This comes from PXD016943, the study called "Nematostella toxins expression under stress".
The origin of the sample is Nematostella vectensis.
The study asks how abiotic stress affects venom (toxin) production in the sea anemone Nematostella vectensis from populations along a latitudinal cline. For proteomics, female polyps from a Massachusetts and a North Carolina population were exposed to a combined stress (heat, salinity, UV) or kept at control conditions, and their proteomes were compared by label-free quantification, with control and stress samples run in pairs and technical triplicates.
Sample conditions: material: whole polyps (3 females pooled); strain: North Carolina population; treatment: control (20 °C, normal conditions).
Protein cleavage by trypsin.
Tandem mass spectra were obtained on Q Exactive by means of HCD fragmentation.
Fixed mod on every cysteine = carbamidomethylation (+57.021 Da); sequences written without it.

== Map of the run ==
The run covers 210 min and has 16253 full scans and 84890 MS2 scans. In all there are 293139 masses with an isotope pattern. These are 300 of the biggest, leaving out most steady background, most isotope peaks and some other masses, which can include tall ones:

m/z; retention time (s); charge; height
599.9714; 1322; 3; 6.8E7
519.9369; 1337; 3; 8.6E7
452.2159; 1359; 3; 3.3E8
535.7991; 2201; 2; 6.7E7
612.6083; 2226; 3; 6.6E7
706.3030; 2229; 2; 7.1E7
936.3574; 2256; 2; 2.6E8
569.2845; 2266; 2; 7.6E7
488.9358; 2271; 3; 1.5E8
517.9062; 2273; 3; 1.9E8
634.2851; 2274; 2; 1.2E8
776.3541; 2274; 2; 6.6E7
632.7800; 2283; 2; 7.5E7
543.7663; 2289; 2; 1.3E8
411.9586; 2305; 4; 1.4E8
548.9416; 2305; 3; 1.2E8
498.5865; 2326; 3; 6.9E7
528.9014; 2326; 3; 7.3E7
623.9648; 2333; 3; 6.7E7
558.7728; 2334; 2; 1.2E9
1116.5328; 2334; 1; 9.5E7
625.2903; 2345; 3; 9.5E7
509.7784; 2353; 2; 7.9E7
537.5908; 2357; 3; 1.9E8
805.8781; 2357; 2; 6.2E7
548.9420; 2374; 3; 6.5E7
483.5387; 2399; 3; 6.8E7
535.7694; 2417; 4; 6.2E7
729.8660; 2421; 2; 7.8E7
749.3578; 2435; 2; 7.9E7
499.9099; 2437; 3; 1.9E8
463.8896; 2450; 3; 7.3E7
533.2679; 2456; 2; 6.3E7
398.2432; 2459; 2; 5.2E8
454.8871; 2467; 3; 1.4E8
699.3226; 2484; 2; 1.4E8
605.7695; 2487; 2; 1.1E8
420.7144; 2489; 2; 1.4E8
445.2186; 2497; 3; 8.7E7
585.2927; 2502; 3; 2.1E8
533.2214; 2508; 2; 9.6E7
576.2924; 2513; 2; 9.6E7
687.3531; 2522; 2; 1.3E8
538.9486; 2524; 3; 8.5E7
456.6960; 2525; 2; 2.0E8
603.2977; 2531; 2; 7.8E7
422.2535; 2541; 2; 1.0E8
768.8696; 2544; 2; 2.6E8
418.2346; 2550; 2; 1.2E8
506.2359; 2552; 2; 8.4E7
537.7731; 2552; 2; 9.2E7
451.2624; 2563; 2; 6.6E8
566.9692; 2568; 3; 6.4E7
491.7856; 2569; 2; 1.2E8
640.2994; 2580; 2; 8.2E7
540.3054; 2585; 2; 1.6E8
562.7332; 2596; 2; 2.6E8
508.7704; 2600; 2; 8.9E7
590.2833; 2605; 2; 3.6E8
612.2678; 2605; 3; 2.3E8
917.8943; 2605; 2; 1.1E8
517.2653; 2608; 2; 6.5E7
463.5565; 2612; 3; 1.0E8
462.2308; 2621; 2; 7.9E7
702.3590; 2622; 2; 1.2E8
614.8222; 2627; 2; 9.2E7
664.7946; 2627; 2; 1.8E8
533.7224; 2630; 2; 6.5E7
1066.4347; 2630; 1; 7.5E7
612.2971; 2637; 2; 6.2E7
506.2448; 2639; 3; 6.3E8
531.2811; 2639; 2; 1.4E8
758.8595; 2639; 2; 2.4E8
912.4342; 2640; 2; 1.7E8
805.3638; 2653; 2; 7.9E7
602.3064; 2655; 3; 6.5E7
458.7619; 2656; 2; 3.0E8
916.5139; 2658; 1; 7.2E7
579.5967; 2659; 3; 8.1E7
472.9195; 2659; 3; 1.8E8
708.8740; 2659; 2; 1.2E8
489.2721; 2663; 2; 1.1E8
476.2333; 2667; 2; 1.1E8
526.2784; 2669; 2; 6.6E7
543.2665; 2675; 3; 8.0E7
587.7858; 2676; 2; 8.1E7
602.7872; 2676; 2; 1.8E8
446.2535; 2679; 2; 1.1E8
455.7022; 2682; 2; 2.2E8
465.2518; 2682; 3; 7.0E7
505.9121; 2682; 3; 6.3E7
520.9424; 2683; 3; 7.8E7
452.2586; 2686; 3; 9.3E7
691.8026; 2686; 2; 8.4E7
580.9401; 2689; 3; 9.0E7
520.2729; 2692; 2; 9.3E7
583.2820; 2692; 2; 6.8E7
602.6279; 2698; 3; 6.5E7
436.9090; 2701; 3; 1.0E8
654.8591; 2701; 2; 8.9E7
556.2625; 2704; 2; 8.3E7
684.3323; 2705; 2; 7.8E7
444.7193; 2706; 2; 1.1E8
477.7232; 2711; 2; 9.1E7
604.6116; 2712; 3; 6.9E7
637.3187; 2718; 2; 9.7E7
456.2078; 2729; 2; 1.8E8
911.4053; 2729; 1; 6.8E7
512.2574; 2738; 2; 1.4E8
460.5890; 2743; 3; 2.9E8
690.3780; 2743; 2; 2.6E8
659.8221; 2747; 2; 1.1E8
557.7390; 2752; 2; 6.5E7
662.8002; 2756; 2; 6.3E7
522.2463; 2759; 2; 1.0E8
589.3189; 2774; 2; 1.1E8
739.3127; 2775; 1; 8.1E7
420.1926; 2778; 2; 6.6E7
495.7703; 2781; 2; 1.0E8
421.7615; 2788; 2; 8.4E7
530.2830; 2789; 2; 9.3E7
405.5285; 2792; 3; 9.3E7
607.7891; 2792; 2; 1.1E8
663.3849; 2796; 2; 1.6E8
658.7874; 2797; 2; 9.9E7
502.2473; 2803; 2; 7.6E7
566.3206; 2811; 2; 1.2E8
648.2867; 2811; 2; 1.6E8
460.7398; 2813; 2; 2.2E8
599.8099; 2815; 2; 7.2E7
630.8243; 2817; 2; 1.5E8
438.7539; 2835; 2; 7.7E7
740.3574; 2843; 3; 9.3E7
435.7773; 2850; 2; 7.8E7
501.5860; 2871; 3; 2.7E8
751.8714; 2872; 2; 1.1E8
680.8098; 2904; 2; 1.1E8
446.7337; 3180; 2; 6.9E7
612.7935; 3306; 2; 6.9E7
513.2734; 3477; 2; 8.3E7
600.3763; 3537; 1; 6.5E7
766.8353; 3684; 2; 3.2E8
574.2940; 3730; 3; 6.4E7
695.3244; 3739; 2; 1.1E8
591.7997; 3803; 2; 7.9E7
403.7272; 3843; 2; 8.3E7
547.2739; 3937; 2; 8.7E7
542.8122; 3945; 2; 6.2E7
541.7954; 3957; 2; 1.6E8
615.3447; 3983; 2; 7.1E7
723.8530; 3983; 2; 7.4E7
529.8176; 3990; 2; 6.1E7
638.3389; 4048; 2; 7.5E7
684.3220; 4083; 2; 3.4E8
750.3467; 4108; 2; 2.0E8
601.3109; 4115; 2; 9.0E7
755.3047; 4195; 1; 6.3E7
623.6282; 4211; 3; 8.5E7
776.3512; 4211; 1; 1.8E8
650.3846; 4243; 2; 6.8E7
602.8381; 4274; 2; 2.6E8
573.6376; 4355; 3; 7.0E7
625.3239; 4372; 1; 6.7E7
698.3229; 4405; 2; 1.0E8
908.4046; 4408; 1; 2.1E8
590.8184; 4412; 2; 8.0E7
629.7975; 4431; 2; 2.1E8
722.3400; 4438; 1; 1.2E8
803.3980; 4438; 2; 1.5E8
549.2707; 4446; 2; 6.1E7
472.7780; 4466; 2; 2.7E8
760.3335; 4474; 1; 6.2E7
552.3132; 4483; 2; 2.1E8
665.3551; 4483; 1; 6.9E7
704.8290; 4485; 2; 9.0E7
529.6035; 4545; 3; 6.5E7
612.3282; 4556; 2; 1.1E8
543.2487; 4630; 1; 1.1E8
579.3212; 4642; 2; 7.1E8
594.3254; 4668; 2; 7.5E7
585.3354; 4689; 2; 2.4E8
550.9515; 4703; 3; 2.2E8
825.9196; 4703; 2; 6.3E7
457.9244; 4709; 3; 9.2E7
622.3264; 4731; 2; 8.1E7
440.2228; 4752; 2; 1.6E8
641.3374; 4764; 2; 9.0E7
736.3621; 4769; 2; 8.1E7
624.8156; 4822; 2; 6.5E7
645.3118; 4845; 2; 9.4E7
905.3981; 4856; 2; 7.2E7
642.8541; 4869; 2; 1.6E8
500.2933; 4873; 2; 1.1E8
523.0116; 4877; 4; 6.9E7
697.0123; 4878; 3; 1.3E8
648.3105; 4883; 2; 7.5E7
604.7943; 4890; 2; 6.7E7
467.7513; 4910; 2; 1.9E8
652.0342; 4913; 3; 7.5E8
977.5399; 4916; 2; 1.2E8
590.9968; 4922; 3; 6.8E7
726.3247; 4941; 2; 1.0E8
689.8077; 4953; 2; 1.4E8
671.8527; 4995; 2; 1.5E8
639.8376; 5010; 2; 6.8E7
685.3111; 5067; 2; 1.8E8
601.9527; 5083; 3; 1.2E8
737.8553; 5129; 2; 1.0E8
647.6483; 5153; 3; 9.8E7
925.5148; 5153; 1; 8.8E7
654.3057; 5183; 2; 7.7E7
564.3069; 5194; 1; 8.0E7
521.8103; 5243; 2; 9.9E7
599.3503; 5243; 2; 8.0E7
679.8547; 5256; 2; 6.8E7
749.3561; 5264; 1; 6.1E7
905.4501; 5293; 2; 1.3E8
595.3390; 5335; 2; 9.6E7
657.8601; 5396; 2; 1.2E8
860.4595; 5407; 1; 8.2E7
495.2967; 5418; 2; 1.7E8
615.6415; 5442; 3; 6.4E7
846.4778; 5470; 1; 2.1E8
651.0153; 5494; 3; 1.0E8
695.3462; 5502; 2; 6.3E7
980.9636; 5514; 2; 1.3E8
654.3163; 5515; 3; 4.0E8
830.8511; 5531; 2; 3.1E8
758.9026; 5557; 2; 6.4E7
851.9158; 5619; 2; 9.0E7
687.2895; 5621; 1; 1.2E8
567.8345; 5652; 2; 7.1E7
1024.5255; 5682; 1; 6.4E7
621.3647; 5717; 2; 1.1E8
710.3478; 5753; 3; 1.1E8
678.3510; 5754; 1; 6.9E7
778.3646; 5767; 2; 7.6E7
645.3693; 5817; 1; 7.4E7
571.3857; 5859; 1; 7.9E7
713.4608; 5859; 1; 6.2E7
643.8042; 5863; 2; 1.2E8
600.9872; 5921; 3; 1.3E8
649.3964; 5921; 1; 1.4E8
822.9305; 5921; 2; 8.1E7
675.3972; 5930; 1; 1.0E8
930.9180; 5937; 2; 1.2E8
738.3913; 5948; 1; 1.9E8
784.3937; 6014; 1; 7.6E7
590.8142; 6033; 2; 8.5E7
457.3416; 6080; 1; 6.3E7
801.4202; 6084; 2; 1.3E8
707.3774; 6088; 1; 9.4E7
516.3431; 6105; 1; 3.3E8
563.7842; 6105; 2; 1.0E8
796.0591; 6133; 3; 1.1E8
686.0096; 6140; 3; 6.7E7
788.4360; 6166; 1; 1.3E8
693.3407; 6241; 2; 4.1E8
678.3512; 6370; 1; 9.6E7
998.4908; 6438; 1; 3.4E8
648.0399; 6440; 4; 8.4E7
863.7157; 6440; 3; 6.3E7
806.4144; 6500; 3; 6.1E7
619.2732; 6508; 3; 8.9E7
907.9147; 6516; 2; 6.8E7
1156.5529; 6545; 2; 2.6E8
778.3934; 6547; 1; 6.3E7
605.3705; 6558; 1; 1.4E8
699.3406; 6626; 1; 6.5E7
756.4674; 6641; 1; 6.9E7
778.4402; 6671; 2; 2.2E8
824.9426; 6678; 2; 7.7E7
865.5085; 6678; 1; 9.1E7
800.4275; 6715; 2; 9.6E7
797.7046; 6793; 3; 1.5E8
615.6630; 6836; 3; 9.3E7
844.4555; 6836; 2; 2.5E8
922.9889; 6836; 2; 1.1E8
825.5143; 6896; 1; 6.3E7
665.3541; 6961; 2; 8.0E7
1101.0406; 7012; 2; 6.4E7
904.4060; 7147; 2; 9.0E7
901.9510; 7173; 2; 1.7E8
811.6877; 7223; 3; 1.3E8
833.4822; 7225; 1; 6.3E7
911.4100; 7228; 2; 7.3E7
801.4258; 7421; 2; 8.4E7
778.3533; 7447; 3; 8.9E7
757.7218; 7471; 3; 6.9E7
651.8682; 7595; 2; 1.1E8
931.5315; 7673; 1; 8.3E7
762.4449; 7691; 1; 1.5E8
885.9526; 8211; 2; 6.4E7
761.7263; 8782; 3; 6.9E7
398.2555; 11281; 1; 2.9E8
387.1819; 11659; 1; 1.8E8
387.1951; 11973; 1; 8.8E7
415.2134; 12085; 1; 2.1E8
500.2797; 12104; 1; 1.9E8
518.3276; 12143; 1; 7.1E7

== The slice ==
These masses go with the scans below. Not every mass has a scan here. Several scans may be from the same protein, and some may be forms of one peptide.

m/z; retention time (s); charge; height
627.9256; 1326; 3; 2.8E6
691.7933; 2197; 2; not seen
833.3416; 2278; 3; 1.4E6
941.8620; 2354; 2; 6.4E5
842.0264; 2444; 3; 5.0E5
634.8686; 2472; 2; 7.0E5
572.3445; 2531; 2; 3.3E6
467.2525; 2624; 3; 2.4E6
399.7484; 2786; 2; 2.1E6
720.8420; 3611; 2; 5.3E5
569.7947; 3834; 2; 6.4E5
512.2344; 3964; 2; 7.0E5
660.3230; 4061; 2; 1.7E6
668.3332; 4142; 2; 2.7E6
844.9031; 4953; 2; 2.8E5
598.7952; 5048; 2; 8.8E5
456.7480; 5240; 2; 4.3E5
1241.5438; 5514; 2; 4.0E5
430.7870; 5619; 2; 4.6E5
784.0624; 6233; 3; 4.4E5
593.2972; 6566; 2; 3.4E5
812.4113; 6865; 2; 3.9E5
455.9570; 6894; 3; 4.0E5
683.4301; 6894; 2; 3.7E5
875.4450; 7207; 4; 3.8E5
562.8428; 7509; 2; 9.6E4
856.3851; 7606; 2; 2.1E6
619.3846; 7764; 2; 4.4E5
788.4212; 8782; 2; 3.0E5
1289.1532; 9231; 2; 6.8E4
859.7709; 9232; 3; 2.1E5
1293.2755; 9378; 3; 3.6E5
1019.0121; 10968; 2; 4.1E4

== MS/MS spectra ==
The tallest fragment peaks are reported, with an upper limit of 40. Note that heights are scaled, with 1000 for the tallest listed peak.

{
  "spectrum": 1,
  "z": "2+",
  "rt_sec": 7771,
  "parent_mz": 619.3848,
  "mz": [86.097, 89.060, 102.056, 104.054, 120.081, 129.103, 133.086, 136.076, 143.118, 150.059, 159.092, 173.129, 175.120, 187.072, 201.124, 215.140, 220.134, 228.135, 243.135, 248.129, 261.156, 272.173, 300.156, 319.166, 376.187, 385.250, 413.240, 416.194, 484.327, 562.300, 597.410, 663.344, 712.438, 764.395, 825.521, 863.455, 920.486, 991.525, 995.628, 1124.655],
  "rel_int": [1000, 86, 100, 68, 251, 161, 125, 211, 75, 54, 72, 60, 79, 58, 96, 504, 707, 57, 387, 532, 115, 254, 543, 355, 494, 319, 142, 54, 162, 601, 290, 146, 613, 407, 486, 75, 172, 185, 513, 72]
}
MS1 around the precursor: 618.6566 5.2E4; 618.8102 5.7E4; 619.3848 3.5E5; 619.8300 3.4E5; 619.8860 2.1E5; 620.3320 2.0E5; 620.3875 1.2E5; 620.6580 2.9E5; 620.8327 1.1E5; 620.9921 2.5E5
Best match: LEGLIDLVIPR
Reliability: 0.99
Protein: Uncharacterized protein (NEMVEDRAFT_v1g112267, A7SBH3)
Ion assignments: 86.097 [imm(L/I)] | 102.056 [imm(E)] | 175.120 [y(1)] | 187.072 [EG internal] | 215.140 [a(2)] | 243.135 [b(2)] | 272.173 [y(2)] | 300.156 [b(3)] | 413.240 [b(4)] | 484.327 [y(4)] | 597.410 [y(5)] | 712.438 [y(6)] | 825.521 [y(7)] | 995.628 [y(9)]

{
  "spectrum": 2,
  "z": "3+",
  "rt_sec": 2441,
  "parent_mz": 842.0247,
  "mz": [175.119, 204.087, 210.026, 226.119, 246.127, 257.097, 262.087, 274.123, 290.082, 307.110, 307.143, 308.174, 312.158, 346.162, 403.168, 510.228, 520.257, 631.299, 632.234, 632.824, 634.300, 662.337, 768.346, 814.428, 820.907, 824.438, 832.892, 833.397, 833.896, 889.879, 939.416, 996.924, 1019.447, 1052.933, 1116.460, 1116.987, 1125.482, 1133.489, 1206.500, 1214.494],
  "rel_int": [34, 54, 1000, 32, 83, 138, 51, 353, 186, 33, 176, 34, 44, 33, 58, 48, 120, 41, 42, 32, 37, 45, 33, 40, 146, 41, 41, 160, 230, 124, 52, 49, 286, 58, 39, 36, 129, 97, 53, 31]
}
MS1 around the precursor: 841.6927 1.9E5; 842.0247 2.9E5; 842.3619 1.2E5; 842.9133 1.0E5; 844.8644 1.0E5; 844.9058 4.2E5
Best match: ICEQDVNECNKNPCQNGGVCK as its M+1 isotope
Reliability: 0.98
Protein: EGF-like domain-containing protein (NEMVEDRAFT_v1g197208, A7RHH9)
Ion assignments: 246.127 [a(2)] | 274.123 [b(2)] | 307.143 [y(2)] | 403.168 [b(3)] | 510.228 [y(9)^2] | 520.257 [y(5)] | 631.299 [y(11)^2] | 634.300 [y(6)] | 768.346 [y(13)^2] | 889.879 [y(15)^2] | 939.416 [y(16)^2] | 996.924 [y(17)^2] | 1019.447 [y(9)] | 1116.460 [y(10)-17] | 1125.482 [y(19)^2] | 1133.489 [y(10)]

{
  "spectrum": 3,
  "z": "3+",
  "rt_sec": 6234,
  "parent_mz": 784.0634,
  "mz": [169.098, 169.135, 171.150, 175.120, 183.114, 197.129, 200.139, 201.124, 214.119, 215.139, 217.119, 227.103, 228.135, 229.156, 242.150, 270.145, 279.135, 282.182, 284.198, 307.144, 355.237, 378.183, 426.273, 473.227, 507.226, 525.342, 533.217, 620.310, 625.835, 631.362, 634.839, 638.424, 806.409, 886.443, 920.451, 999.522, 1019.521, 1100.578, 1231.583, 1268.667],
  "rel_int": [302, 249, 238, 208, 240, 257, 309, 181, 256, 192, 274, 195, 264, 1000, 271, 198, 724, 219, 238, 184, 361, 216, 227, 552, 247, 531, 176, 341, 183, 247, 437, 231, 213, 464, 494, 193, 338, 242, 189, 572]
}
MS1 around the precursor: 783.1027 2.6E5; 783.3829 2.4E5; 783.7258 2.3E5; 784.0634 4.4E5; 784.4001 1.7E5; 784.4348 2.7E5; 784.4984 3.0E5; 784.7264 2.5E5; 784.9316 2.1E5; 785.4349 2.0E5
Best match: LKQGGFPVCDEVVNSVIEACK as its M+1 isotope
Reliability: 0.90
Protein: Migration and invasion enhancer 1 (NEMVEDRAFT_v1g202288, A7RUC6)
Ion assignments: 307.144 [y(2)] | 378.183 [y(3)] | 507.226 [y(4)] | 620.310 [y(5)] | 631.362 [b(6)] | 806.409 [y(7)] | 920.451 [y(8)] | 1019.521 [y(9)] | 1100.578 [y(10)-18] | 1231.583 [b(11)]

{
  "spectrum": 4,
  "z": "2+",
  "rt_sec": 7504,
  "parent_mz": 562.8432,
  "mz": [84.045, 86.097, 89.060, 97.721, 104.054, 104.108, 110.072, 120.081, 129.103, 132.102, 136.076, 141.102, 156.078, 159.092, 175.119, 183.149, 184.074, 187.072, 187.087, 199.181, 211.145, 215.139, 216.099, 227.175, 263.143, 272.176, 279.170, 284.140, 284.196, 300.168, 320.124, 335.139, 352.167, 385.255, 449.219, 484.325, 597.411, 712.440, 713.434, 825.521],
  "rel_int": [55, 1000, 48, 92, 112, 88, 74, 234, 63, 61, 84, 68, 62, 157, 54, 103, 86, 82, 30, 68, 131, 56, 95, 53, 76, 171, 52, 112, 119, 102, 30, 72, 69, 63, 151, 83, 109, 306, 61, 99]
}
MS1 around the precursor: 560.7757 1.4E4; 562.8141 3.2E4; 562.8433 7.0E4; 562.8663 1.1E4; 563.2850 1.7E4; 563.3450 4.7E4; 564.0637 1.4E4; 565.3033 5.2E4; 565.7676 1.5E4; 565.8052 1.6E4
Relative to scan 1, the neutral mass is about 113.08 Da lighter. Recurring here: scan 1's y(1), y(2), y(4), y(5), y(6) and y(7). Shifted by that mass: scan 1's b(3) to 187.072 (b(2) here).
Best match: EGLIDLVIPR
Reliability: 0.99
Protein: Uncharacterized protein (NEMVEDRAFT_v1g112267, A7SBH3)
Ion assignments: 84.045 [imm(E-18)] | 86.097 [imm(L/I)] | 175.119 [y(1)] | 183.149 [IP-28 internal] | 187.072 [b(2)] | 199.181 [LI-28 internal] | 211.145 [IP internal] | 227.175 [LI internal] | 272.176 [y(2)] | 284.196 [GLI internal] | 385.255 [y(3)] | 484.325 [y(4)] | 597.411 [y(5)] | 712.440 [y(6)] | 825.521 [y(7)]

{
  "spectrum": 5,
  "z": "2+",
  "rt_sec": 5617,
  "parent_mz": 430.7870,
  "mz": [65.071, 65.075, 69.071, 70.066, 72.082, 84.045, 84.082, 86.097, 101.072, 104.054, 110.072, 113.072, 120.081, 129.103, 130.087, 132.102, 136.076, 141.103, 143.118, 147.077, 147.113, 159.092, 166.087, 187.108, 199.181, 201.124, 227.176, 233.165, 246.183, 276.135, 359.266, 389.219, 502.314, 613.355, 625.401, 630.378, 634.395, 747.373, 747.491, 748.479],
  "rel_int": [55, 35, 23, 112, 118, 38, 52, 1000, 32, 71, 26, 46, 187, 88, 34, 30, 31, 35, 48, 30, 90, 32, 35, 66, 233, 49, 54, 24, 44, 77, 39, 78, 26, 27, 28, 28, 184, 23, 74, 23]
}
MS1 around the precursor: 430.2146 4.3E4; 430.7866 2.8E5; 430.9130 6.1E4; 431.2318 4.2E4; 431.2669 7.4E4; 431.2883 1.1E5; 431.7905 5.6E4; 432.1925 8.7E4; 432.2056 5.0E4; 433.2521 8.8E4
Best match: ILFQLVK
Reliability: 0.85
Protein: Mo25-like protein (NEMVEDRAFT_v1g185991, A7S5R7)
Ion assignments: 72.082 [imm(V)] | 84.045 [imm(Q-17)] | 84.082 [imm(K-17)] | 86.097 [imm(L/I)] | 101.072 [imm(Q)] | 120.081 [imm(F)] | 129.103 [y(1)-18] | 130.087 [y(1)-17] | 147.113 [y(1)] | 199.181 [a(2)] | 227.176 [b(2)] | 246.183 [y(2)] | 276.135 [FQ internal] | 359.266 [y(3)] | 389.219 [LFQ internal] | 634.395 [y(5)]

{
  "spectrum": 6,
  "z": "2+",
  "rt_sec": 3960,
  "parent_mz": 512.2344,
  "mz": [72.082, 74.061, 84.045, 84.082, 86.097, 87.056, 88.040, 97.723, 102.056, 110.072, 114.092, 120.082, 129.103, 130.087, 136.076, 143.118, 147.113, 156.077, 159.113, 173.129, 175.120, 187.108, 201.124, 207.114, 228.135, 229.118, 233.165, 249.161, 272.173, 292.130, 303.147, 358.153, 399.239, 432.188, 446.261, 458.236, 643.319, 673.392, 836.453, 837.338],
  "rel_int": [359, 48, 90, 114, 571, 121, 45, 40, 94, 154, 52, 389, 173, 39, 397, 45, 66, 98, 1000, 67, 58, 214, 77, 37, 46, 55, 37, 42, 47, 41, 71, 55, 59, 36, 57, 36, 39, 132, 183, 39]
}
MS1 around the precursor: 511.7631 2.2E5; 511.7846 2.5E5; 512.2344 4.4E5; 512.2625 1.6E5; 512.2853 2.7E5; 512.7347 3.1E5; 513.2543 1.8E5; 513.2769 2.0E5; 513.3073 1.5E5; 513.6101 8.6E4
Best match: SVNGSFEFH
Reliability: 0.25
Protein: Hydroxysteroid dehydrogenase-like protein 2 (NEMVEDRAFT_v1g184356, A7S138), if the peptide is right
Ion assignments: 72.082 [imm(V)] | 84.045 [imm(E-18)] | 87.056 [imm(N)] | 102.056 [imm(E)] | 110.072 [imm(H)] | 120.082 [imm(F)] | 156.077 [y(1)] | 159.113 [a(2)] | 187.108 [b(2)] | 292.130 [GSF internal] | 303.147 [y(2)] | 432.188 [y(3)]

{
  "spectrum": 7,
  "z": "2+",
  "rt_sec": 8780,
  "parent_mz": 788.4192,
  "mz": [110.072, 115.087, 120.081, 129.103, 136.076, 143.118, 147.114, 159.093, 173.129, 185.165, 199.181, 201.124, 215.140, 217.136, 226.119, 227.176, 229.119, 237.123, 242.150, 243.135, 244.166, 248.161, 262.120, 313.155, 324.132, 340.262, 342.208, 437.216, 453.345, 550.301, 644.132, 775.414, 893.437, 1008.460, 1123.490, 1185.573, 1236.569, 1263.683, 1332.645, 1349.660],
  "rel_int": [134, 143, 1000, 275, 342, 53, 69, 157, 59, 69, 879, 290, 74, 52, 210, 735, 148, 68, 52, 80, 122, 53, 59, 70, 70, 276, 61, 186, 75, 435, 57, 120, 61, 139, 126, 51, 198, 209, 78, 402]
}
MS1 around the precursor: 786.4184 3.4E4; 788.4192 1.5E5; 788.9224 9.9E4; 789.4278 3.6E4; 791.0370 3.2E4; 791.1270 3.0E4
Best match: IILLDDRFYNFF
Reliability: 0.99
Protein: Mo25-like protein (NEMVEDRAFT_v1g185991, A7S5R7)
Ion assignments: 120.081 [imm(F)] | 136.076 [imm(Y)] | 199.181 [a(2)] | 201.124 [LD-28 internal] | 227.176 [b(2)] | 229.119 [LD internal] | 262.120 [NF internal] | 313.155 [y(2)] | 340.262 [b(3)] | 453.345 [b(4)] | 893.437 [y(6)] | 1008.460 [y(7)] | 1123.490 [y(8)] | 1236.569 [y(9)] | 1263.683 [b(10)] | 1332.645 [y(10)-17] | 1349.660 [y(10)]

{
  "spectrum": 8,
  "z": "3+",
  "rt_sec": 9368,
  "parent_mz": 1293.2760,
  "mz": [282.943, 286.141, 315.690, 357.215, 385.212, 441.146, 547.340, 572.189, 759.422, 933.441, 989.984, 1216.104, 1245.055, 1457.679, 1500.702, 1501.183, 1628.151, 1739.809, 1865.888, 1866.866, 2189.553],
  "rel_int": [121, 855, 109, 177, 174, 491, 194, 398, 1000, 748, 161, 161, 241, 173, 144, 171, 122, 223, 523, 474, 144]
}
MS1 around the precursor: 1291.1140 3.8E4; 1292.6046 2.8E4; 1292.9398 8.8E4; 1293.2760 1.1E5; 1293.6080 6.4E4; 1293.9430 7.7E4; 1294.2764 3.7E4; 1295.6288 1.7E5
Best match: DIGVTDFESYSCAPGNALLPDFFLDEAGDPDKLMR as its M+2 isotope
Reliability: 0.60
Protein: Hydroxysteroid dehydrogenase-like protein 2 (NEMVEDRAFT_v1g184356, A7S138), if the peptide is right
Ion assignments: 286.141 [b(3)] | 357.215 [a(4)] | 385.212 [b(4)] | 547.340 [y(4)] | 759.422 [y(6)] | 933.441 [y(16)^2] | 989.984 [y(17)^2] | 1216.104 [y(22)^2] | 1865.888 [y(16)]

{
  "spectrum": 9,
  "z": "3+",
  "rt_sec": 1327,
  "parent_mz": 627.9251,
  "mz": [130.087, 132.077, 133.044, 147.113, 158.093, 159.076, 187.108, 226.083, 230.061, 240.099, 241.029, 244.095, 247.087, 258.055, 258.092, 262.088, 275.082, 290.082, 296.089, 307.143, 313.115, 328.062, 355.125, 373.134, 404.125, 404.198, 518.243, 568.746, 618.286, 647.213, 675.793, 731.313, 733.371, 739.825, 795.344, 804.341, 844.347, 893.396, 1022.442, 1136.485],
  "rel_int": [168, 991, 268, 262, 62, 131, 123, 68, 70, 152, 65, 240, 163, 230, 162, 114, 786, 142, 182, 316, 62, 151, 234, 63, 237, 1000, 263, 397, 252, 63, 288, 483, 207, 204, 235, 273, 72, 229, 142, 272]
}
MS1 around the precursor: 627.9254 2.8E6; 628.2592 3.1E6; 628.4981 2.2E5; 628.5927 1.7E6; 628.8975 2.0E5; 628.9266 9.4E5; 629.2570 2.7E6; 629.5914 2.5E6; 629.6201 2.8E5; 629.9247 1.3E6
Best match: NCEQDVNECSKNPCK
Reliability: 0.99
Protein: EGF-like domain-containing protein (NEMVEDRAFT_v1g197208, A7RHH9)
Ion assignments: 130.087 [y(1)-17] | 133.044 [imm(C(cam))] | 147.113 [y(1)] | 244.095 [QD internal] | 247.087 [a(2)] | 258.055 [b(2)-17] | 258.092 [PC internal] | 262.088 [CE-28 internal] | 275.082 [b(2)] | 290.082 [CE internal] | 307.143 [y(2)] | 355.125 [EQD-18 internal] | 373.134 [EQD internal] | 404.125 [b(3)] | 404.198 [y(3)] | 518.243 [y(4)] | 568.746 [y(9)^2] | 618.286 [y(10)^2] | 647.213 [b(5)] | 675.793 [y(11)^2] | 731.313 [y(12)-17^2] | 733.371 [y(6)] | 739.825 [y(12)^2] | 795.344 [y(13)-18^2] | 804.341 [y(13)^2] | 893.396 [y(7)] | 1022.442 [y(8)] | 1136.485 [y(9)]

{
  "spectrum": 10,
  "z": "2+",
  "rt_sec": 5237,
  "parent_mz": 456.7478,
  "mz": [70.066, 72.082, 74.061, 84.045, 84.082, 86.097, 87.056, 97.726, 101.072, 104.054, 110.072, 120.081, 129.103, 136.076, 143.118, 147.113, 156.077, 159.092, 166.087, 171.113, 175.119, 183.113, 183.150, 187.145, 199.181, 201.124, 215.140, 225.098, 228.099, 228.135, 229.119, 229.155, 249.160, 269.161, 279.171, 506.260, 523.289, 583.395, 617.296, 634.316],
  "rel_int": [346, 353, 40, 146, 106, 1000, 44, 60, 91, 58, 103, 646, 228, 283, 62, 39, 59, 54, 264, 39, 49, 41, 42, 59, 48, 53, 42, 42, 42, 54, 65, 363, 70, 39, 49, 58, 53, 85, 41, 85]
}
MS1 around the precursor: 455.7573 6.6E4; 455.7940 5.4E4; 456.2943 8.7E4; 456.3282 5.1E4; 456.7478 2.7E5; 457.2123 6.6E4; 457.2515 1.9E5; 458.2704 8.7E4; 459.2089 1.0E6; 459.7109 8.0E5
Best match: KDYVQIF
Reliability: 0.30
Protein: Mo25-like protein (NEMVEDRAFT_v1g185991, A7S5R7), if the peptide is right
Ion assignments: 72.082 [imm(V)] | 84.045 [imm(Q-17)] | 84.082 [imm(K-17)] | 86.097 [imm(L/I)] | 101.072 [imm(Q)] | 120.081 [imm(F)] | 136.076 [imm(Y)] | 166.087 [y(1)] | 228.135 [VQ internal] | 279.171 [y(2)] | 506.260 [b(4)] | 617.296 [b(5)-17] | 634.316 [b(5)]

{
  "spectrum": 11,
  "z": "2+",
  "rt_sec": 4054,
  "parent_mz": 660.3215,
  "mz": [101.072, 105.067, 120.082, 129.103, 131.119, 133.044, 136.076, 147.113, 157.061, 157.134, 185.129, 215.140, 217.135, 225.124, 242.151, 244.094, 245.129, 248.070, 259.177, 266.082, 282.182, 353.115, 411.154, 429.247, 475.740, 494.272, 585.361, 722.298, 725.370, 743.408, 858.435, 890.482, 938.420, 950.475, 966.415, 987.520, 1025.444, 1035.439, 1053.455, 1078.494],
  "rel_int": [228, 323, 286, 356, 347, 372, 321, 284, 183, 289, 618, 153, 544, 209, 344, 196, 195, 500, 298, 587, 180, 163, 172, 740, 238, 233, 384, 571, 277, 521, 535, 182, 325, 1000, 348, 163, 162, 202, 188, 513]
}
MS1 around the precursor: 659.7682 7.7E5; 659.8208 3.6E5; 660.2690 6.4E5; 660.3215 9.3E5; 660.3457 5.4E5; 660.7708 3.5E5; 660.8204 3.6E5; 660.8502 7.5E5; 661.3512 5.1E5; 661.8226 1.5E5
Best match: ESDPFGGTVPNAK as its M+1 isotope
Reliability: 0.80
Ion assignments: 120.082 [imm(F)] | 129.103 [y(1)-18] | 147.113 [y(1)] | 411.154 [b(4)-18] | 429.247 [y(4)] | 494.272 [y(10)^2] | 743.408 [y(8)] | 890.482 [y(9)] | 987.520 [y(10)]

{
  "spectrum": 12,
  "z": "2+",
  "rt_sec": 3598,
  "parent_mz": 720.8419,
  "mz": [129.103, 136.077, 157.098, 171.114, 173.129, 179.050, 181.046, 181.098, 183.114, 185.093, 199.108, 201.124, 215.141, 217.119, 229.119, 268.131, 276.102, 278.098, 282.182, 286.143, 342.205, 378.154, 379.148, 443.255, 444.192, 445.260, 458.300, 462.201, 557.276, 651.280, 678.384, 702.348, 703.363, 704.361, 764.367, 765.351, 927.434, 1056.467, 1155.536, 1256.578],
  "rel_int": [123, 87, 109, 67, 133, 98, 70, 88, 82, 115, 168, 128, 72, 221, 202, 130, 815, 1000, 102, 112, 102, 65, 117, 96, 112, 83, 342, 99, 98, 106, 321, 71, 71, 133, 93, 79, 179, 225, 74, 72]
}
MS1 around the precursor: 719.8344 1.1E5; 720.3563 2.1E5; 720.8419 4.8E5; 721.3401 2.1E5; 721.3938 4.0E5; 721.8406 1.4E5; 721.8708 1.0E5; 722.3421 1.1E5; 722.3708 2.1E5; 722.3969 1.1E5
Best match: SPTVEYLCSQEK
Reliability: 0.99
Protein: Mo25-like protein (NEMVEDRAFT_v1g185991, A7S5R7)
Ion assignments: 129.103 [y(1)-18] | 136.077 [imm(Y)] | 157.098 [a(2)] | 185.093 [b(2)] | 268.131 [b(3)-18] | 286.143 [b(3)] | 651.280 [y(5)] | 764.367 [y(6)] | 927.434 [y(7)] | 1056.467 [y(8)] | 1155.536 [y(9)] | 1256.578 [y(10)]

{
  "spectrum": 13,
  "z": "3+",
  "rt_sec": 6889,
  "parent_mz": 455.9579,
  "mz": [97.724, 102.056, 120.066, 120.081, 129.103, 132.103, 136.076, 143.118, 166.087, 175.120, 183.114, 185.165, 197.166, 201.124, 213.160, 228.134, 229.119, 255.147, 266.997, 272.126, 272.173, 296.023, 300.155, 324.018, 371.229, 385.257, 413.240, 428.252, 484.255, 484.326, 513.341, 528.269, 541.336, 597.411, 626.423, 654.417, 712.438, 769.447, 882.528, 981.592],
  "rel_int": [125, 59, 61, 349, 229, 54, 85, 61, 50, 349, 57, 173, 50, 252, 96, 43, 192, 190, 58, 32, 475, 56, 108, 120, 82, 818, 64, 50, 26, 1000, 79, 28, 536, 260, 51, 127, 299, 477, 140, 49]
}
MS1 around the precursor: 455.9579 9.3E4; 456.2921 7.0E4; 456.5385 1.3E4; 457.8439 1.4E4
Relative to scan 1, this peptide measures about 128.10 Da heavier. Shared peaks include scan 1's y(1), y(2), y(4), y(5) and y(6). Shifted by that mass: that scan's b(2) to 371.229 (b(3) here), b(3) to 428.252 (b(4) here), b(4) to 541.336 (b(5) here).
Best match: KLEGLIDLVIPR
Reliability: 0.99
Protein: Uncharacterized protein (NEMVEDRAFT_v1g112267, A7SBH3)
Ion assignments: 102.056 [imm(E)] | 175.120 [y(1)] | 185.165 [LV-28 internal] | 201.124 [ID-28 internal] | 213.160 [LV internal] | 229.119 [ID internal] | 255.147 [y(2)-17] | 272.173 [y(2)] | 300.155 [LEG internal] | 371.229 [b(3)] | 385.257 [y(3)] | 413.240 [LEGL internal] | 428.252 [b(4)] | 484.326 [y(4)] | 513.341 [a(5)] | 541.336 [b(5)] | 597.411 [y(5)] | 626.423 [a(6)] | 654.417 [b(6)] | 712.438 [y(6)] | 769.447 [b(7)] | 882.528 [b(8)] | 981.592 [b(9)]

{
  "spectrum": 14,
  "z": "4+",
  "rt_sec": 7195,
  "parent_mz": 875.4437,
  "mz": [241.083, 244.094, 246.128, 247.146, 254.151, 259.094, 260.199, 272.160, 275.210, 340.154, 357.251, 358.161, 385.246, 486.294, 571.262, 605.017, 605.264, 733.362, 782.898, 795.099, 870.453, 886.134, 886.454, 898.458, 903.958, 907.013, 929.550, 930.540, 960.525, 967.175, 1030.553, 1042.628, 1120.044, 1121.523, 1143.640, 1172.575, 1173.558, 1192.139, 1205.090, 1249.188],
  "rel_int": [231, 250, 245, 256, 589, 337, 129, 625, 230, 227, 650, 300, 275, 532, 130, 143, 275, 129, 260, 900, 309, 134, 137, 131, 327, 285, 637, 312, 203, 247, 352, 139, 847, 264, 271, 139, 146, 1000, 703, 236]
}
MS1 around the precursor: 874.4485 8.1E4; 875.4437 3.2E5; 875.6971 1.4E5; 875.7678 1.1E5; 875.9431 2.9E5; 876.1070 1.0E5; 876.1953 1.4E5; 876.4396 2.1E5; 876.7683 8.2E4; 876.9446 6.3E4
Best match: EVEENGGQCLPCVVDIRDESAVLGAVQEAVKK
Reliability: 0.60
Protein: Hydroxysteroid dehydrogenase-like protein 2 (NEMVEDRAFT_v1g184356, A7S138), if the peptide is right
Ion assignments: 275.210 [y(2)] | 340.154 [b(3)-18] | 357.251 [y(3)-17] | 358.161 [b(3)] | 605.017 [y(17)^3] | 795.099 [y(22)^3] | 886.134 [y(24)^3] | 907.013 [y(17)^2] | 929.550 [y(9)] | 1042.628 [y(10)] | 1192.139 [y(22)^2]

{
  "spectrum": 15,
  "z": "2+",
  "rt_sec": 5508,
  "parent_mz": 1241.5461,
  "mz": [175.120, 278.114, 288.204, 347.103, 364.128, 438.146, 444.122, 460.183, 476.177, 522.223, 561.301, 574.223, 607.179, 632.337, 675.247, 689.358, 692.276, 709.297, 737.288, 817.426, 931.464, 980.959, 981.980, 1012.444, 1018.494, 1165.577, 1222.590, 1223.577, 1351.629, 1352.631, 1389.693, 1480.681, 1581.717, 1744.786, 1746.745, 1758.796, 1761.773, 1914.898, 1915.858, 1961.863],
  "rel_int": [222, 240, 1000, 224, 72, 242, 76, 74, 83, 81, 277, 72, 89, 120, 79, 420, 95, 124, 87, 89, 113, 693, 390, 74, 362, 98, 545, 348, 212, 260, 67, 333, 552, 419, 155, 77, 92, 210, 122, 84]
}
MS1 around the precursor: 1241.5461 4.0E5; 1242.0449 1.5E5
Best match: YNCEGLYTEEGFSNQGAGTDLR as its M+1 isotope
Reliability: 0.99
Protein: NADH-ubiquinone oxidoreductase 75 kDa subunit, mitochondrial (NEMVEDRAFT_v1g226219, A7RI03)
Ion assignments: 175.120 [y(1)] | 278.114 [b(2)] | 288.204 [y(2)] | 347.103 [CEG internal] | 438.146 [b(3)] | 561.301 [y(5)] | 607.179 [b(5)-17] | 632.337 [y(6)] | 689.358 [y(7)] | 709.297 [a(6)] | 737.288 [b(6)] | 817.426 [y(8)] | 931.464 [y(9)] | 1018.494 [y(10)] | 1165.577 [y(11)] | 1222.590 [y(12)] | 1351.629 [y(13)] | 1352.631 [y(13) iso1] | 1480.681 [y(14)] | 1581.717 [y(15)] | 1744.786 [y(16)] | 1914.898 [y(18)]

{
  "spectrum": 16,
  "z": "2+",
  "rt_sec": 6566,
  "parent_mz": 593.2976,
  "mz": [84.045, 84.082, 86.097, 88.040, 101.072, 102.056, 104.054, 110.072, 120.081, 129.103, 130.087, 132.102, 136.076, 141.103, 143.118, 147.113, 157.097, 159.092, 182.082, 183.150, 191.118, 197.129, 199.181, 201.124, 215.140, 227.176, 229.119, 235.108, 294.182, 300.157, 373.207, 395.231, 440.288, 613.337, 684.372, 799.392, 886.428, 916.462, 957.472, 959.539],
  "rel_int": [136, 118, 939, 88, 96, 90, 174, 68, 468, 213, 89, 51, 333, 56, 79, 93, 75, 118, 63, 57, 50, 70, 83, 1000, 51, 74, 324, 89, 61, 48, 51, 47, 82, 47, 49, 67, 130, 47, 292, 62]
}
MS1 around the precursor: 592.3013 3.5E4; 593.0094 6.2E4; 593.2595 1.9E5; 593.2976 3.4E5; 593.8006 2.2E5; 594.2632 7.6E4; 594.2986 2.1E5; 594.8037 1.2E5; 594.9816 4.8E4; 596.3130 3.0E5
Best match: DIASDAFATFK
Reliability: 0.99
Protein: Mo25-like protein (NEMVEDRAFT_v1g185991, A7S5R7)
Ion assignments: 84.082 [imm(K-17)] | 86.097 [imm(L/I)] | 88.040 [a(1)] | 120.081 [imm(F)] | 129.103 [y(1)-18] | 130.087 [y(1)-17] | 147.113 [y(1)] | 201.124 [a(2)] | 229.119 [b(2)] | 294.182 [y(2)] | 300.157 [b(3)] | 395.231 [y(3)] | 613.337 [y(5)] | 684.372 [y(6)] | 799.392 [y(7)] | 886.428 [y(8)] | 957.472 [y(9)]

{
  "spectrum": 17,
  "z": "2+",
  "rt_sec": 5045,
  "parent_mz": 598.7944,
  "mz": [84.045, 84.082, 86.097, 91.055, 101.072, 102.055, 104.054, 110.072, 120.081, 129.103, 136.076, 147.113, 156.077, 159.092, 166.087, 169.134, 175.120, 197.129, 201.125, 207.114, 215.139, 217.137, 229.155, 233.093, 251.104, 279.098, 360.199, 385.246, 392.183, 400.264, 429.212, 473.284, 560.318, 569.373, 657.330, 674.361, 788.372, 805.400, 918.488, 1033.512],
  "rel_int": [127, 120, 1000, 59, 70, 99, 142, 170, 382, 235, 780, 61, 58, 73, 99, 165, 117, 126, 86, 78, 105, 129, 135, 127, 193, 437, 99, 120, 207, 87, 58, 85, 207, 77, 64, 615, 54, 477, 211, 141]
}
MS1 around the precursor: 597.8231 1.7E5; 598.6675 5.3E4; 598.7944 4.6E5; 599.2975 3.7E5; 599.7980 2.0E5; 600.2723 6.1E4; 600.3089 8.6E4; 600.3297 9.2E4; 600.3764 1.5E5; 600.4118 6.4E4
Best match: YDLMNSINAR
Reliability: 0.99
Protein: Hydroxysteroid dehydrogenase-like protein 2 (NEMVEDRAFT_v1g184356, A7S138)
Ion assignments: 86.097 [imm(L/I)] | 104.054 [imm(M)] | 136.076 [imm(Y)] | 175.120 [y(1)] | 201.125 [SI internal] | 251.104 [a(2)] | 279.098 [b(2)] | 360.199 [y(3)] | 392.183 [b(3)] | 429.212 [NSIN internal] | 473.284 [y(4)] | 560.318 [y(5)] | 657.330 [y(6)-17] | 674.361 [y(6)] | 788.372 [y(7)-17] | 805.400 [y(7)] | 918.488 [y(8)] | 1033.512 [y(9)]

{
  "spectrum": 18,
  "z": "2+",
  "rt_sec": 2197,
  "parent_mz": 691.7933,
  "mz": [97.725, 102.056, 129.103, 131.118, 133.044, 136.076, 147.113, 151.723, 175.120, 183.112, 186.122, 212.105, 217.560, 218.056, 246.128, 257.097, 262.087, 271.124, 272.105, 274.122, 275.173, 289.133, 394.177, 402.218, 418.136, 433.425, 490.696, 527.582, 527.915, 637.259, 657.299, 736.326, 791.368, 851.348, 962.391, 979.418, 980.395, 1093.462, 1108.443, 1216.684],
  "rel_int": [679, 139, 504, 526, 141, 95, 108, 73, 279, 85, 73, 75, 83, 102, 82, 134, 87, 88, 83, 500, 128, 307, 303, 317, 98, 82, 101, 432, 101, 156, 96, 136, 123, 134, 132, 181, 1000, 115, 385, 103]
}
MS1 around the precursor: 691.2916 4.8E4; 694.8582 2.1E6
Best match: ICEQDVNECSK as its M+1 isotope
Reliability: 0.99
Protein: EGF-like domain-containing protein (NEMVEDRAFT_v1g197208, A7RHH9)
Ion assignments: 102.056 [imm(E)] | 129.103 [y(1)-18] | 133.044 [imm(C(cam))] | 147.113 [y(1)] | 246.128 [a(2)] | 274.122 [b(2)] | 394.177 [y(3)] | 418.136 [CEQ internal] | 637.259 [y(5)] | 736.326 [y(6)] | 851.348 [y(7)] | 962.391 [y(8)-17] | 979.418 [y(8)] | 1108.443 [y(9)]

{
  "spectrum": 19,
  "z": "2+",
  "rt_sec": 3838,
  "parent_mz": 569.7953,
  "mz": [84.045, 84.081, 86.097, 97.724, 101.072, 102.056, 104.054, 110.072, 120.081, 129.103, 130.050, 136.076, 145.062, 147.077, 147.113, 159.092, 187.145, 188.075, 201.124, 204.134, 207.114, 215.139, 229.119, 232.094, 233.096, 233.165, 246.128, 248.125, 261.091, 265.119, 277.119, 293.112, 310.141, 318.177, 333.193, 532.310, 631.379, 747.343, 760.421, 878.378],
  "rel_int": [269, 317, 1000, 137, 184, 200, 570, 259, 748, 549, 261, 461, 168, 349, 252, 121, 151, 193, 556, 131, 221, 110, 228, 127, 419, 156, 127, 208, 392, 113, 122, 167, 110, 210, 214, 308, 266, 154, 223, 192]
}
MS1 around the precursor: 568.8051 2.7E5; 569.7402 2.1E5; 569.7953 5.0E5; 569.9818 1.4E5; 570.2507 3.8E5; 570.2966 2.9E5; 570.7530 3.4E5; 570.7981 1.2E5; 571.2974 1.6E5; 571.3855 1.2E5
Best match: SGSFEVTINGK
Reliability: 0.99
Protein: Migration and invasion enhancer 1 (NEMVEDRAFT_v1g202288, A7RUC6)
Ion assignments: 84.045 [imm(E-18)] | 84.081 [imm(K-17)] | 86.097 [imm(L/I)] | 102.056 [imm(E)] | 120.081 [imm(F)] | 129.103 [y(1)-18] | 145.062 [b(2)] | 147.113 [y(1)] | 204.134 [y(2)] | 232.094 [b(3)] | 318.177 [y(3)] | 532.310 [y(5)] | 631.379 [y(6)] | 760.421 [y(7)]

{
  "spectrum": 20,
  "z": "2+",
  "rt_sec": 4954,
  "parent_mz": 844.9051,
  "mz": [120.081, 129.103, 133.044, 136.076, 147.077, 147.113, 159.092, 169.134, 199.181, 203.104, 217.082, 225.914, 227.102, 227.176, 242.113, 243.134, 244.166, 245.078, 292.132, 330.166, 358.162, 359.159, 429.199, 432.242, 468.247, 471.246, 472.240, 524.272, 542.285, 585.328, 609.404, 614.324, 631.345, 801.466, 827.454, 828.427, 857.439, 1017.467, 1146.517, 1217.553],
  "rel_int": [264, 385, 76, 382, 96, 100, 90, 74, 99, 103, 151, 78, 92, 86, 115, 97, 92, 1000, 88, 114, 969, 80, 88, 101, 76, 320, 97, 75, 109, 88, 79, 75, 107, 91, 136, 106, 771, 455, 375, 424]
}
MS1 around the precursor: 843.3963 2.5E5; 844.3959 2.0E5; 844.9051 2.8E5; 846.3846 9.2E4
Best match: DEILAECPEAQVEGK as its M+1 isotope
Reliability: 0.99
Protein: Migration and invasion enhancer 1 (NEMVEDRAFT_v1g202288, A7RUC6)
Ion assignments: 129.103 [y(1)-18] | 133.044 [imm(C(cam))] | 147.113 [y(1)] | 199.181 [IL-28 internal] | 217.082 [a(2)] | 227.102 [PE internal] | 227.176 [IL internal] | 243.134 [EI internal] | 245.078 [b(2)] | 330.166 [a(3)] | 358.162 [b(3)] | 432.242 [y(4)] | 471.246 [b(4)] | 524.272 [b(5)-18] | 542.285 [b(5)] | 614.324 [y(6)-17] | 631.345 [y(6)] | 857.439 [y(8)] | 1017.467 [y(9)] | 1146.517 [y(10)] | 1217.553 [y(11)]

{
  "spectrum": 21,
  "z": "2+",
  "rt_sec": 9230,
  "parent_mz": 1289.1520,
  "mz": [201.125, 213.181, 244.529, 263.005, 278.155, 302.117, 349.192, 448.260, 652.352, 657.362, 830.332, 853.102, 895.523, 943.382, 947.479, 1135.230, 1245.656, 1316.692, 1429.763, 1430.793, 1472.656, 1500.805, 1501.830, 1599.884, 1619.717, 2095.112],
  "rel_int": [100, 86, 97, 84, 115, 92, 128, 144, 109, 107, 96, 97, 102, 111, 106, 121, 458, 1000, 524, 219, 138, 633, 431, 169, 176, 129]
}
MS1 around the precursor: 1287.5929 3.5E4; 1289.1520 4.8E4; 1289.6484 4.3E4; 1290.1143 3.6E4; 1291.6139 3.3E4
Best match: MTSLNGNEMVAIAGGLADAEALVAMK
Reliability: 0.90
Protein: NADH-ubiquinone oxidoreductase 75 kDa subunit, mitochondrial (NEMVEDRAFT_v1g226219, A7RI03)
Ion assignments: 201.125 [SL internal] | 278.155 [y(2)] | 302.117 [b(3)-18] | 349.192 [y(3)] | 448.260 [y(4)] | 830.332 [b(8)-17] | 1245.656 [y(13)] | 1316.692 [y(14)] | 1429.763 [y(15)] | 1500.805 [y(16)] | 1599.884 [y(17)]

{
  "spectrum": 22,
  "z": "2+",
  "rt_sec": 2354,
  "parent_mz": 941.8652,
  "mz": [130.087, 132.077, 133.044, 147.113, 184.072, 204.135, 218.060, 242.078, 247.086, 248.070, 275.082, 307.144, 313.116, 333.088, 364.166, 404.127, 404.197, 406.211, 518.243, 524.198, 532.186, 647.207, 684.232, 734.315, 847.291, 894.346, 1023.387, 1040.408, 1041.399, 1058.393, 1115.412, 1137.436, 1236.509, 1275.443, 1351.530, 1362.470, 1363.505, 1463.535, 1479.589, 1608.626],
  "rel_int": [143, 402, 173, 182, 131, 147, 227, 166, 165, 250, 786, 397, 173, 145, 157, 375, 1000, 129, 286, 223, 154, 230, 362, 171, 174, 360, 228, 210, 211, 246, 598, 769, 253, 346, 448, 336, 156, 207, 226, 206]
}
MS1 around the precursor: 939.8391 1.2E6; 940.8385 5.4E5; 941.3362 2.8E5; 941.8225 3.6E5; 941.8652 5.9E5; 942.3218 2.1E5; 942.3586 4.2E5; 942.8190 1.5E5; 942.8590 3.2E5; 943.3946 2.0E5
Best match: NCEQDVNECSENPCK
Reliability: 0.99
Protein: a variant or close relative of EGF-like domain-containing protein (NEMVEDRAFT_v1g197208, A7RHH9)
Ion assignments: 130.087 [y(1)-17] | 133.044 [imm(C(cam))] | 147.113 [y(1)] | 247.086 [a(2)] | 248.070 [CS internal] | 275.082 [b(2)] | 307.144 [y(2)] | 404.127 [b(3)] | 404.197 [y(3)] | 518.243 [y(4)] | 532.186 [b(4)] | 647.207 [b(5)] | 734.315 [y(6)] | 894.346 [y(7)] | 1023.387 [y(8)] | 1137.436 [y(9)] | 1236.509 [y(10)] | 1351.530 [y(11)] | 1479.589 [y(12)] | 1608.626 [y(13)]

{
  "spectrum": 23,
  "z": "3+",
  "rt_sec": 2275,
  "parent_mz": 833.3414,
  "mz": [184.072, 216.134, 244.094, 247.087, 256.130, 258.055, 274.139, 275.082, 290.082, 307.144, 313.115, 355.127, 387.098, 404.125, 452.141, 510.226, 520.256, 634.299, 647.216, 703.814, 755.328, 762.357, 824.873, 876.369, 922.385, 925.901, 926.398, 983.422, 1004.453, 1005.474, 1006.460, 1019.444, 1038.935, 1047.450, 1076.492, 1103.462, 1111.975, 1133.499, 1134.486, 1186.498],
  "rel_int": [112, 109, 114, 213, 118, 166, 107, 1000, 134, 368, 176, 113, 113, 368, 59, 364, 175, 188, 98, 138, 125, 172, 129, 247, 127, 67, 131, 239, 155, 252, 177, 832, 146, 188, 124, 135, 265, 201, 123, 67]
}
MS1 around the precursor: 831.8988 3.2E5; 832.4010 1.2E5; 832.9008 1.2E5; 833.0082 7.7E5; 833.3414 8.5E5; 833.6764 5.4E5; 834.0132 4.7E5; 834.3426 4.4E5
Best match: NCEQDVNECSKNPCQNGGVCK as its M+1 isotope
Reliability: 0.90
Ion assignments: 216.134 [SK internal] | 244.094 [QD internal] | 247.087 [a(2)] | 258.055 [b(2)-17] | 275.082 [b(2)] | 290.082 [CE internal] | 307.144 [y(2)] | 387.098 [b(3)-17] | 404.125 [b(3)] | 510.226 [y(9)^2] | 520.256 [y(5)] | 634.299 [y(6)] | 647.216 [b(5)] | 762.357 [y(7)] | 876.369 [y(15)^2] | 922.385 [y(8)] | 925.901 [y(16)^2] | 926.398 [y(16)^2 iso1] | 983.422 [y(17)^2] | 1019.444 [y(9)] | 1038.935 [y(18)-17^2] | 1047.450 [y(18)^2] | 1103.462 [y(19)-17^2] | 1111.975 [y(19)^2] | 1133.499 [y(10)]

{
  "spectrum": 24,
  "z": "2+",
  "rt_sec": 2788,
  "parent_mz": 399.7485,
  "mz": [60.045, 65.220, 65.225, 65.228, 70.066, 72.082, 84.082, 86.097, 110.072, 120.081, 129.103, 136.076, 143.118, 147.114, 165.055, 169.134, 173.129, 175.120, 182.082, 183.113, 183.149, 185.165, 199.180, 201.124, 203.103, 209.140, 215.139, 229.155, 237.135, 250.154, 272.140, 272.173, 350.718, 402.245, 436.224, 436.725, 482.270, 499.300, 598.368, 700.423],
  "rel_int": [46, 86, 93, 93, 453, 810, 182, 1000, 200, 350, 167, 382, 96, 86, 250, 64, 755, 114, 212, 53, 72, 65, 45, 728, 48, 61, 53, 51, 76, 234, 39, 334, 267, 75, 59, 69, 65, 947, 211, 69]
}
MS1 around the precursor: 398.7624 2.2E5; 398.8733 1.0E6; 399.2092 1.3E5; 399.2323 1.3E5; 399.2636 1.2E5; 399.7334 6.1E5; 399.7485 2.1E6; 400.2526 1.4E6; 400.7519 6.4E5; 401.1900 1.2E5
Best match: SLVPINR
Reliability: 0.90
Protein: EGF-like domain-containing protein (NEMVEDRAFT_v1g197208, A7RHH9)
Ion assignments: 60.045 [a(1)] | 70.066 [imm(P)] | 72.082 [imm(V)] | 86.097 [imm(L/I)] | 173.129 [a(2)] | 175.120 [y(1)] | 183.113 [b(2)-18] | 201.124 [b(2)] | 250.154 [y(4)^2] | 402.245 [y(3)] | 482.270 [y(4)-17] | 499.300 [y(4)] | 598.368 [y(5)]

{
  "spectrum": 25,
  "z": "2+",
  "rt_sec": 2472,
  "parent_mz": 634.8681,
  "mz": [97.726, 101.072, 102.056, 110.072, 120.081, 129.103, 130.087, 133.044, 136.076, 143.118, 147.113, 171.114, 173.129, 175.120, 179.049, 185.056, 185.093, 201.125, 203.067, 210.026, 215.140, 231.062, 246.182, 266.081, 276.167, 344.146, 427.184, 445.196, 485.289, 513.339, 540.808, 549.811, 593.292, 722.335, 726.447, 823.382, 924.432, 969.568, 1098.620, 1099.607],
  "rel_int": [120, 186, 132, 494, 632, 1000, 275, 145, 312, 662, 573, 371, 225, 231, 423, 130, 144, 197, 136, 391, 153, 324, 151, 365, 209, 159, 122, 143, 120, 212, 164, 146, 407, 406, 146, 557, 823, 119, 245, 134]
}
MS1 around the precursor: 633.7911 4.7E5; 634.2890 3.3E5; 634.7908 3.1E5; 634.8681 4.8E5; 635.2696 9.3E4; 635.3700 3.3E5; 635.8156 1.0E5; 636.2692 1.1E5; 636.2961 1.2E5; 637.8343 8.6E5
Best match: AVEDKNVGPLVK
Reliability: 0.99
Protein: NADH-ubiquinone oxidoreductase 75 kDa subunit, mitochondrial (NEMVEDRAFT_v1g226219, A7RI03)
Ion assignments: 102.056 [imm(E)] | 129.103 [y(1)-18] | 130.087 [y(1)-17] | 143.118 [a(2)] | 147.113 [y(1)] | 171.114 [b(2)] | 246.182 [y(2)] | 344.146 [VED internal] | 485.289 [y(9)^2] | 513.339 [y(5)] | 540.808 [y(10)-18^2] | 549.811 [y(10)^2] | 726.447 [y(7)] | 969.568 [y(9)] | 1098.620 [y(10)]

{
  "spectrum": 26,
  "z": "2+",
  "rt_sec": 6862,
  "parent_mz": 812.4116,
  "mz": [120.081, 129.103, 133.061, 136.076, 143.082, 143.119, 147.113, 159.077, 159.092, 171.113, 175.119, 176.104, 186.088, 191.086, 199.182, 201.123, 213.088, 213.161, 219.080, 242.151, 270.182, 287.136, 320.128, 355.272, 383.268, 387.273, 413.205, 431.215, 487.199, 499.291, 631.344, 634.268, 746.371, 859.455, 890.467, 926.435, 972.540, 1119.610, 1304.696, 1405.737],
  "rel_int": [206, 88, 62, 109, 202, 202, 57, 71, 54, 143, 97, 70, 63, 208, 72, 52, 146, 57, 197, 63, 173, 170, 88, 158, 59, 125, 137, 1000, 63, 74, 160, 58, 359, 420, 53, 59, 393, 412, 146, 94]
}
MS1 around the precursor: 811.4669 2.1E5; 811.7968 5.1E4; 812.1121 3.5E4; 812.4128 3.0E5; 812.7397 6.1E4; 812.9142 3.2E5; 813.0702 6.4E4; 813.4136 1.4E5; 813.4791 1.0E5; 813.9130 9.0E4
Best match: SMTGQFLIDEDVLR
Reliability: 0.99
Protein: Hydroxysteroid dehydrogenase-like protein 2 (NEMVEDRAFT_v1g184356, A7S138)
Ion assignments: 120.081 [imm(F)] | 159.077 [TG internal] | 175.119 [y(1)] | 186.088 [GQ internal] | 191.086 [a(2)] | 213.161 [VL internal] | 219.080 [b(2)] | 287.136 [TGQ internal] | 320.128 [b(3)] | 387.273 [y(3)] | 487.199 [b(5)-18] | 631.344 [y(5)] | 634.268 [b(6)-18] | 746.371 [y(6)] | 859.455 [y(7)] | 972.540 [y(8)] | 1119.610 [y(9)] | 1304.696 [y(11)] | 1405.737 [y(12)]

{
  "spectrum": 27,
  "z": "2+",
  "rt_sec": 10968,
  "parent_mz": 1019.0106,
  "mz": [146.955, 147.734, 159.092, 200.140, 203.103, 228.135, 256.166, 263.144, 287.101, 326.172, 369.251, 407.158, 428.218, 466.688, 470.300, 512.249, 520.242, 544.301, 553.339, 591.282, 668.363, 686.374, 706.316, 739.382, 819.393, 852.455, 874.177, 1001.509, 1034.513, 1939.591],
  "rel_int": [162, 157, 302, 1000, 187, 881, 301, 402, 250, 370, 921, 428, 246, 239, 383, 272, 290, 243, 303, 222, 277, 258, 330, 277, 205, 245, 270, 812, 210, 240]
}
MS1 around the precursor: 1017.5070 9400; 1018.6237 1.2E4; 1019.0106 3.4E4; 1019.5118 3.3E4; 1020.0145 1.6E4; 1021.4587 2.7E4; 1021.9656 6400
Best match: no reliable match

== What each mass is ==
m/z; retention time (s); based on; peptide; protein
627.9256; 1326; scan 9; NCEQDVNECSKNPCK; EGF-like domain-containing protein (A7RHH9)
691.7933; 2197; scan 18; ICEQDVNECSK as its M+1 isotope; EGF-like domain-containing protein (A7RHH9)
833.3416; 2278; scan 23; NCEQDVNECSKNPCQNGGVCK as its M+1 isotope; -
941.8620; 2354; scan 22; NCEQDVNECSENPCK; a variant or close relative of EGF-like domain-containing protein (A7RHH9)
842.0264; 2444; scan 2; ICEQDVNECNKNPCQNGGVCK as its M+1 isotope; EGF-like domain-containing protein (A7RHH9)
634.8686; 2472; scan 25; AVEDKNVGPLVK; NADH-ubiquinone oxidoreductase 75 kDa subunit, mitochondrial (A7RI03)
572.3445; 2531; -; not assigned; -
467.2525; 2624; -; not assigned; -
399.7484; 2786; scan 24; SLVPINR; EGF-like domain-containing protein (A7RHH9)
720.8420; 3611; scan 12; SPTVEYLCSQEK; Mo25-like protein (A7S5R7)
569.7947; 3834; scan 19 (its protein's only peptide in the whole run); SGSFEVTINGK; Migration and invasion enhancer 1 (A7RUC6) (rests on one peptide)
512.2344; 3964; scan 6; SVNGSFEFH (only a guess); Hydroxysteroid dehydrogenase-like protein 2 (A7S138), if the peptide is right
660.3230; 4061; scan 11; ESDPFGGTVPNAK as its M+1 isotope (uncertain); -
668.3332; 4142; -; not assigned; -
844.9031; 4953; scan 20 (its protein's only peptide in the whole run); DEILAECPEAQVEGK as its M+1 isotope; Migration and invasion enhancer 1 (A7RUC6) (rests on one peptide)
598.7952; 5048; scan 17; YDLMNSINAR; Hydroxysteroid dehydrogenase-like protein 2 (A7S138)
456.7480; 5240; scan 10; KDYVQIF (only a guess); Mo25-like protein (A7S5R7), if the peptide is right
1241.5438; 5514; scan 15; YNCEGLYTEEGFSNQGAGTDLR as its M+1 isotope; NADH-ubiquinone oxidoreductase 75 kDa subunit, mitochondrial (A7RI03)
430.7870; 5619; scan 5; ILFQLVK; Mo25-like protein (A7S5R7)
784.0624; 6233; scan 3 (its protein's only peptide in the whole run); LKQGGFPVCDEVVNSVIEACK as its M+1 isotope; Migration and invasion enhancer 1 (A7RUC6) (rests on one peptide)
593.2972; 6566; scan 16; DIASDAFATFK; Mo25-like protein (A7S5R7)
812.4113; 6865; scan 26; SMTGQFLIDEDVLR; Hydroxysteroid dehydrogenase-like protein 2 (A7S138)
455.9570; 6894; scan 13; KLEGLIDLVIPR; Uncharacterized protein (A7SBH3)
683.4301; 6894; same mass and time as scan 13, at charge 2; KLEGLIDLVIPR; Uncharacterized protein (A7SBH3)
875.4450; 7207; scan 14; EVEENGGQCLPCVVDIRDESAVLGAVQEAVKK (uncertain); Hydroxysteroid dehydrogenase-like protein 2 (A7S138), if the peptide is right
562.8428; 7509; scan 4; EGLIDLVIPR; Uncharacterized protein (A7SBH3)
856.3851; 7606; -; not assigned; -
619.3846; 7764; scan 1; LEGLIDLVIPR; Uncharacterized protein (A7SBH3)
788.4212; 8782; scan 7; IILLDDRFYNFF; Mo25-like protein (A7S5R7)
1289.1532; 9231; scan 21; MTSLNGNEMVAIAGGLADAEALVAMK; NADH-ubiquinone oxidoreductase 75 kDa subunit, mitochondrial (A7RI03)
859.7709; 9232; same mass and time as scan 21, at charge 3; MTSLNGNEMVAIAGGLADAEALVAMK; NADH-ubiquinone oxidoreductase 75 kDa subunit, mitochondrial (A7RI03)
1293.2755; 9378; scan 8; DIGVTDFESYSCAPGNALLPDFFLDEAGDPDKLMR as its M+2 isotope (uncertain); Hydroxysteroid dehydrogenase-like protein 2 (A7S138), if the peptide is right
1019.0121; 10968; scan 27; not assigned; -

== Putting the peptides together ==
- Scans 1, 4 and 13: 3 peptides of Uncharacterized protein (NEMVEDRAFT_v1g112267, A7SBH3). These scans cover residues 505-516 of its 757 residues.
- Scans 2, 9, 18, 22 and 24: 5 peptides of EGF-like domain-containing protein (NEMVEDRAFT_v1g197208, A7RHH9) or of its close relatives.
- Scans 3, 19 and 20: 3 peptides of Migration and invasion enhancer 1 (NEMVEDRAFT_v1g202288, A7RUC6). These scans cover residues 40-54, 58-68 and 74-94 of its 112 residues.
- Scans 5, 7, 12 and 16: 4 peptides of Mo25-like protein (NEMVEDRAFT_v1g185991, A7S5R7). These scans cover residues 113-131, 158-169 and 178-188 of its 335 residues. Scan 10 may belong here too.
- Scans 15, 21 and 25: 3 peptides of NADH-ubiquinone oxidoreductase 75 kDa subunit, mitochondrial (NEMVEDRAFT_v1g226219, A7RI03). These scans cover residues 167-178, 338-363 and 369-390 of its 725 residues.
- Scans 17 and 26: 2 peptides of Hydroxysteroid dehydrogenase-like protein 2 (NEMVEDRAFT_v1g184356, A7S138). These scans cover residues 117-126 and 238-251 of its 415 residues. Scans 6, 8 and 14 may belong here too.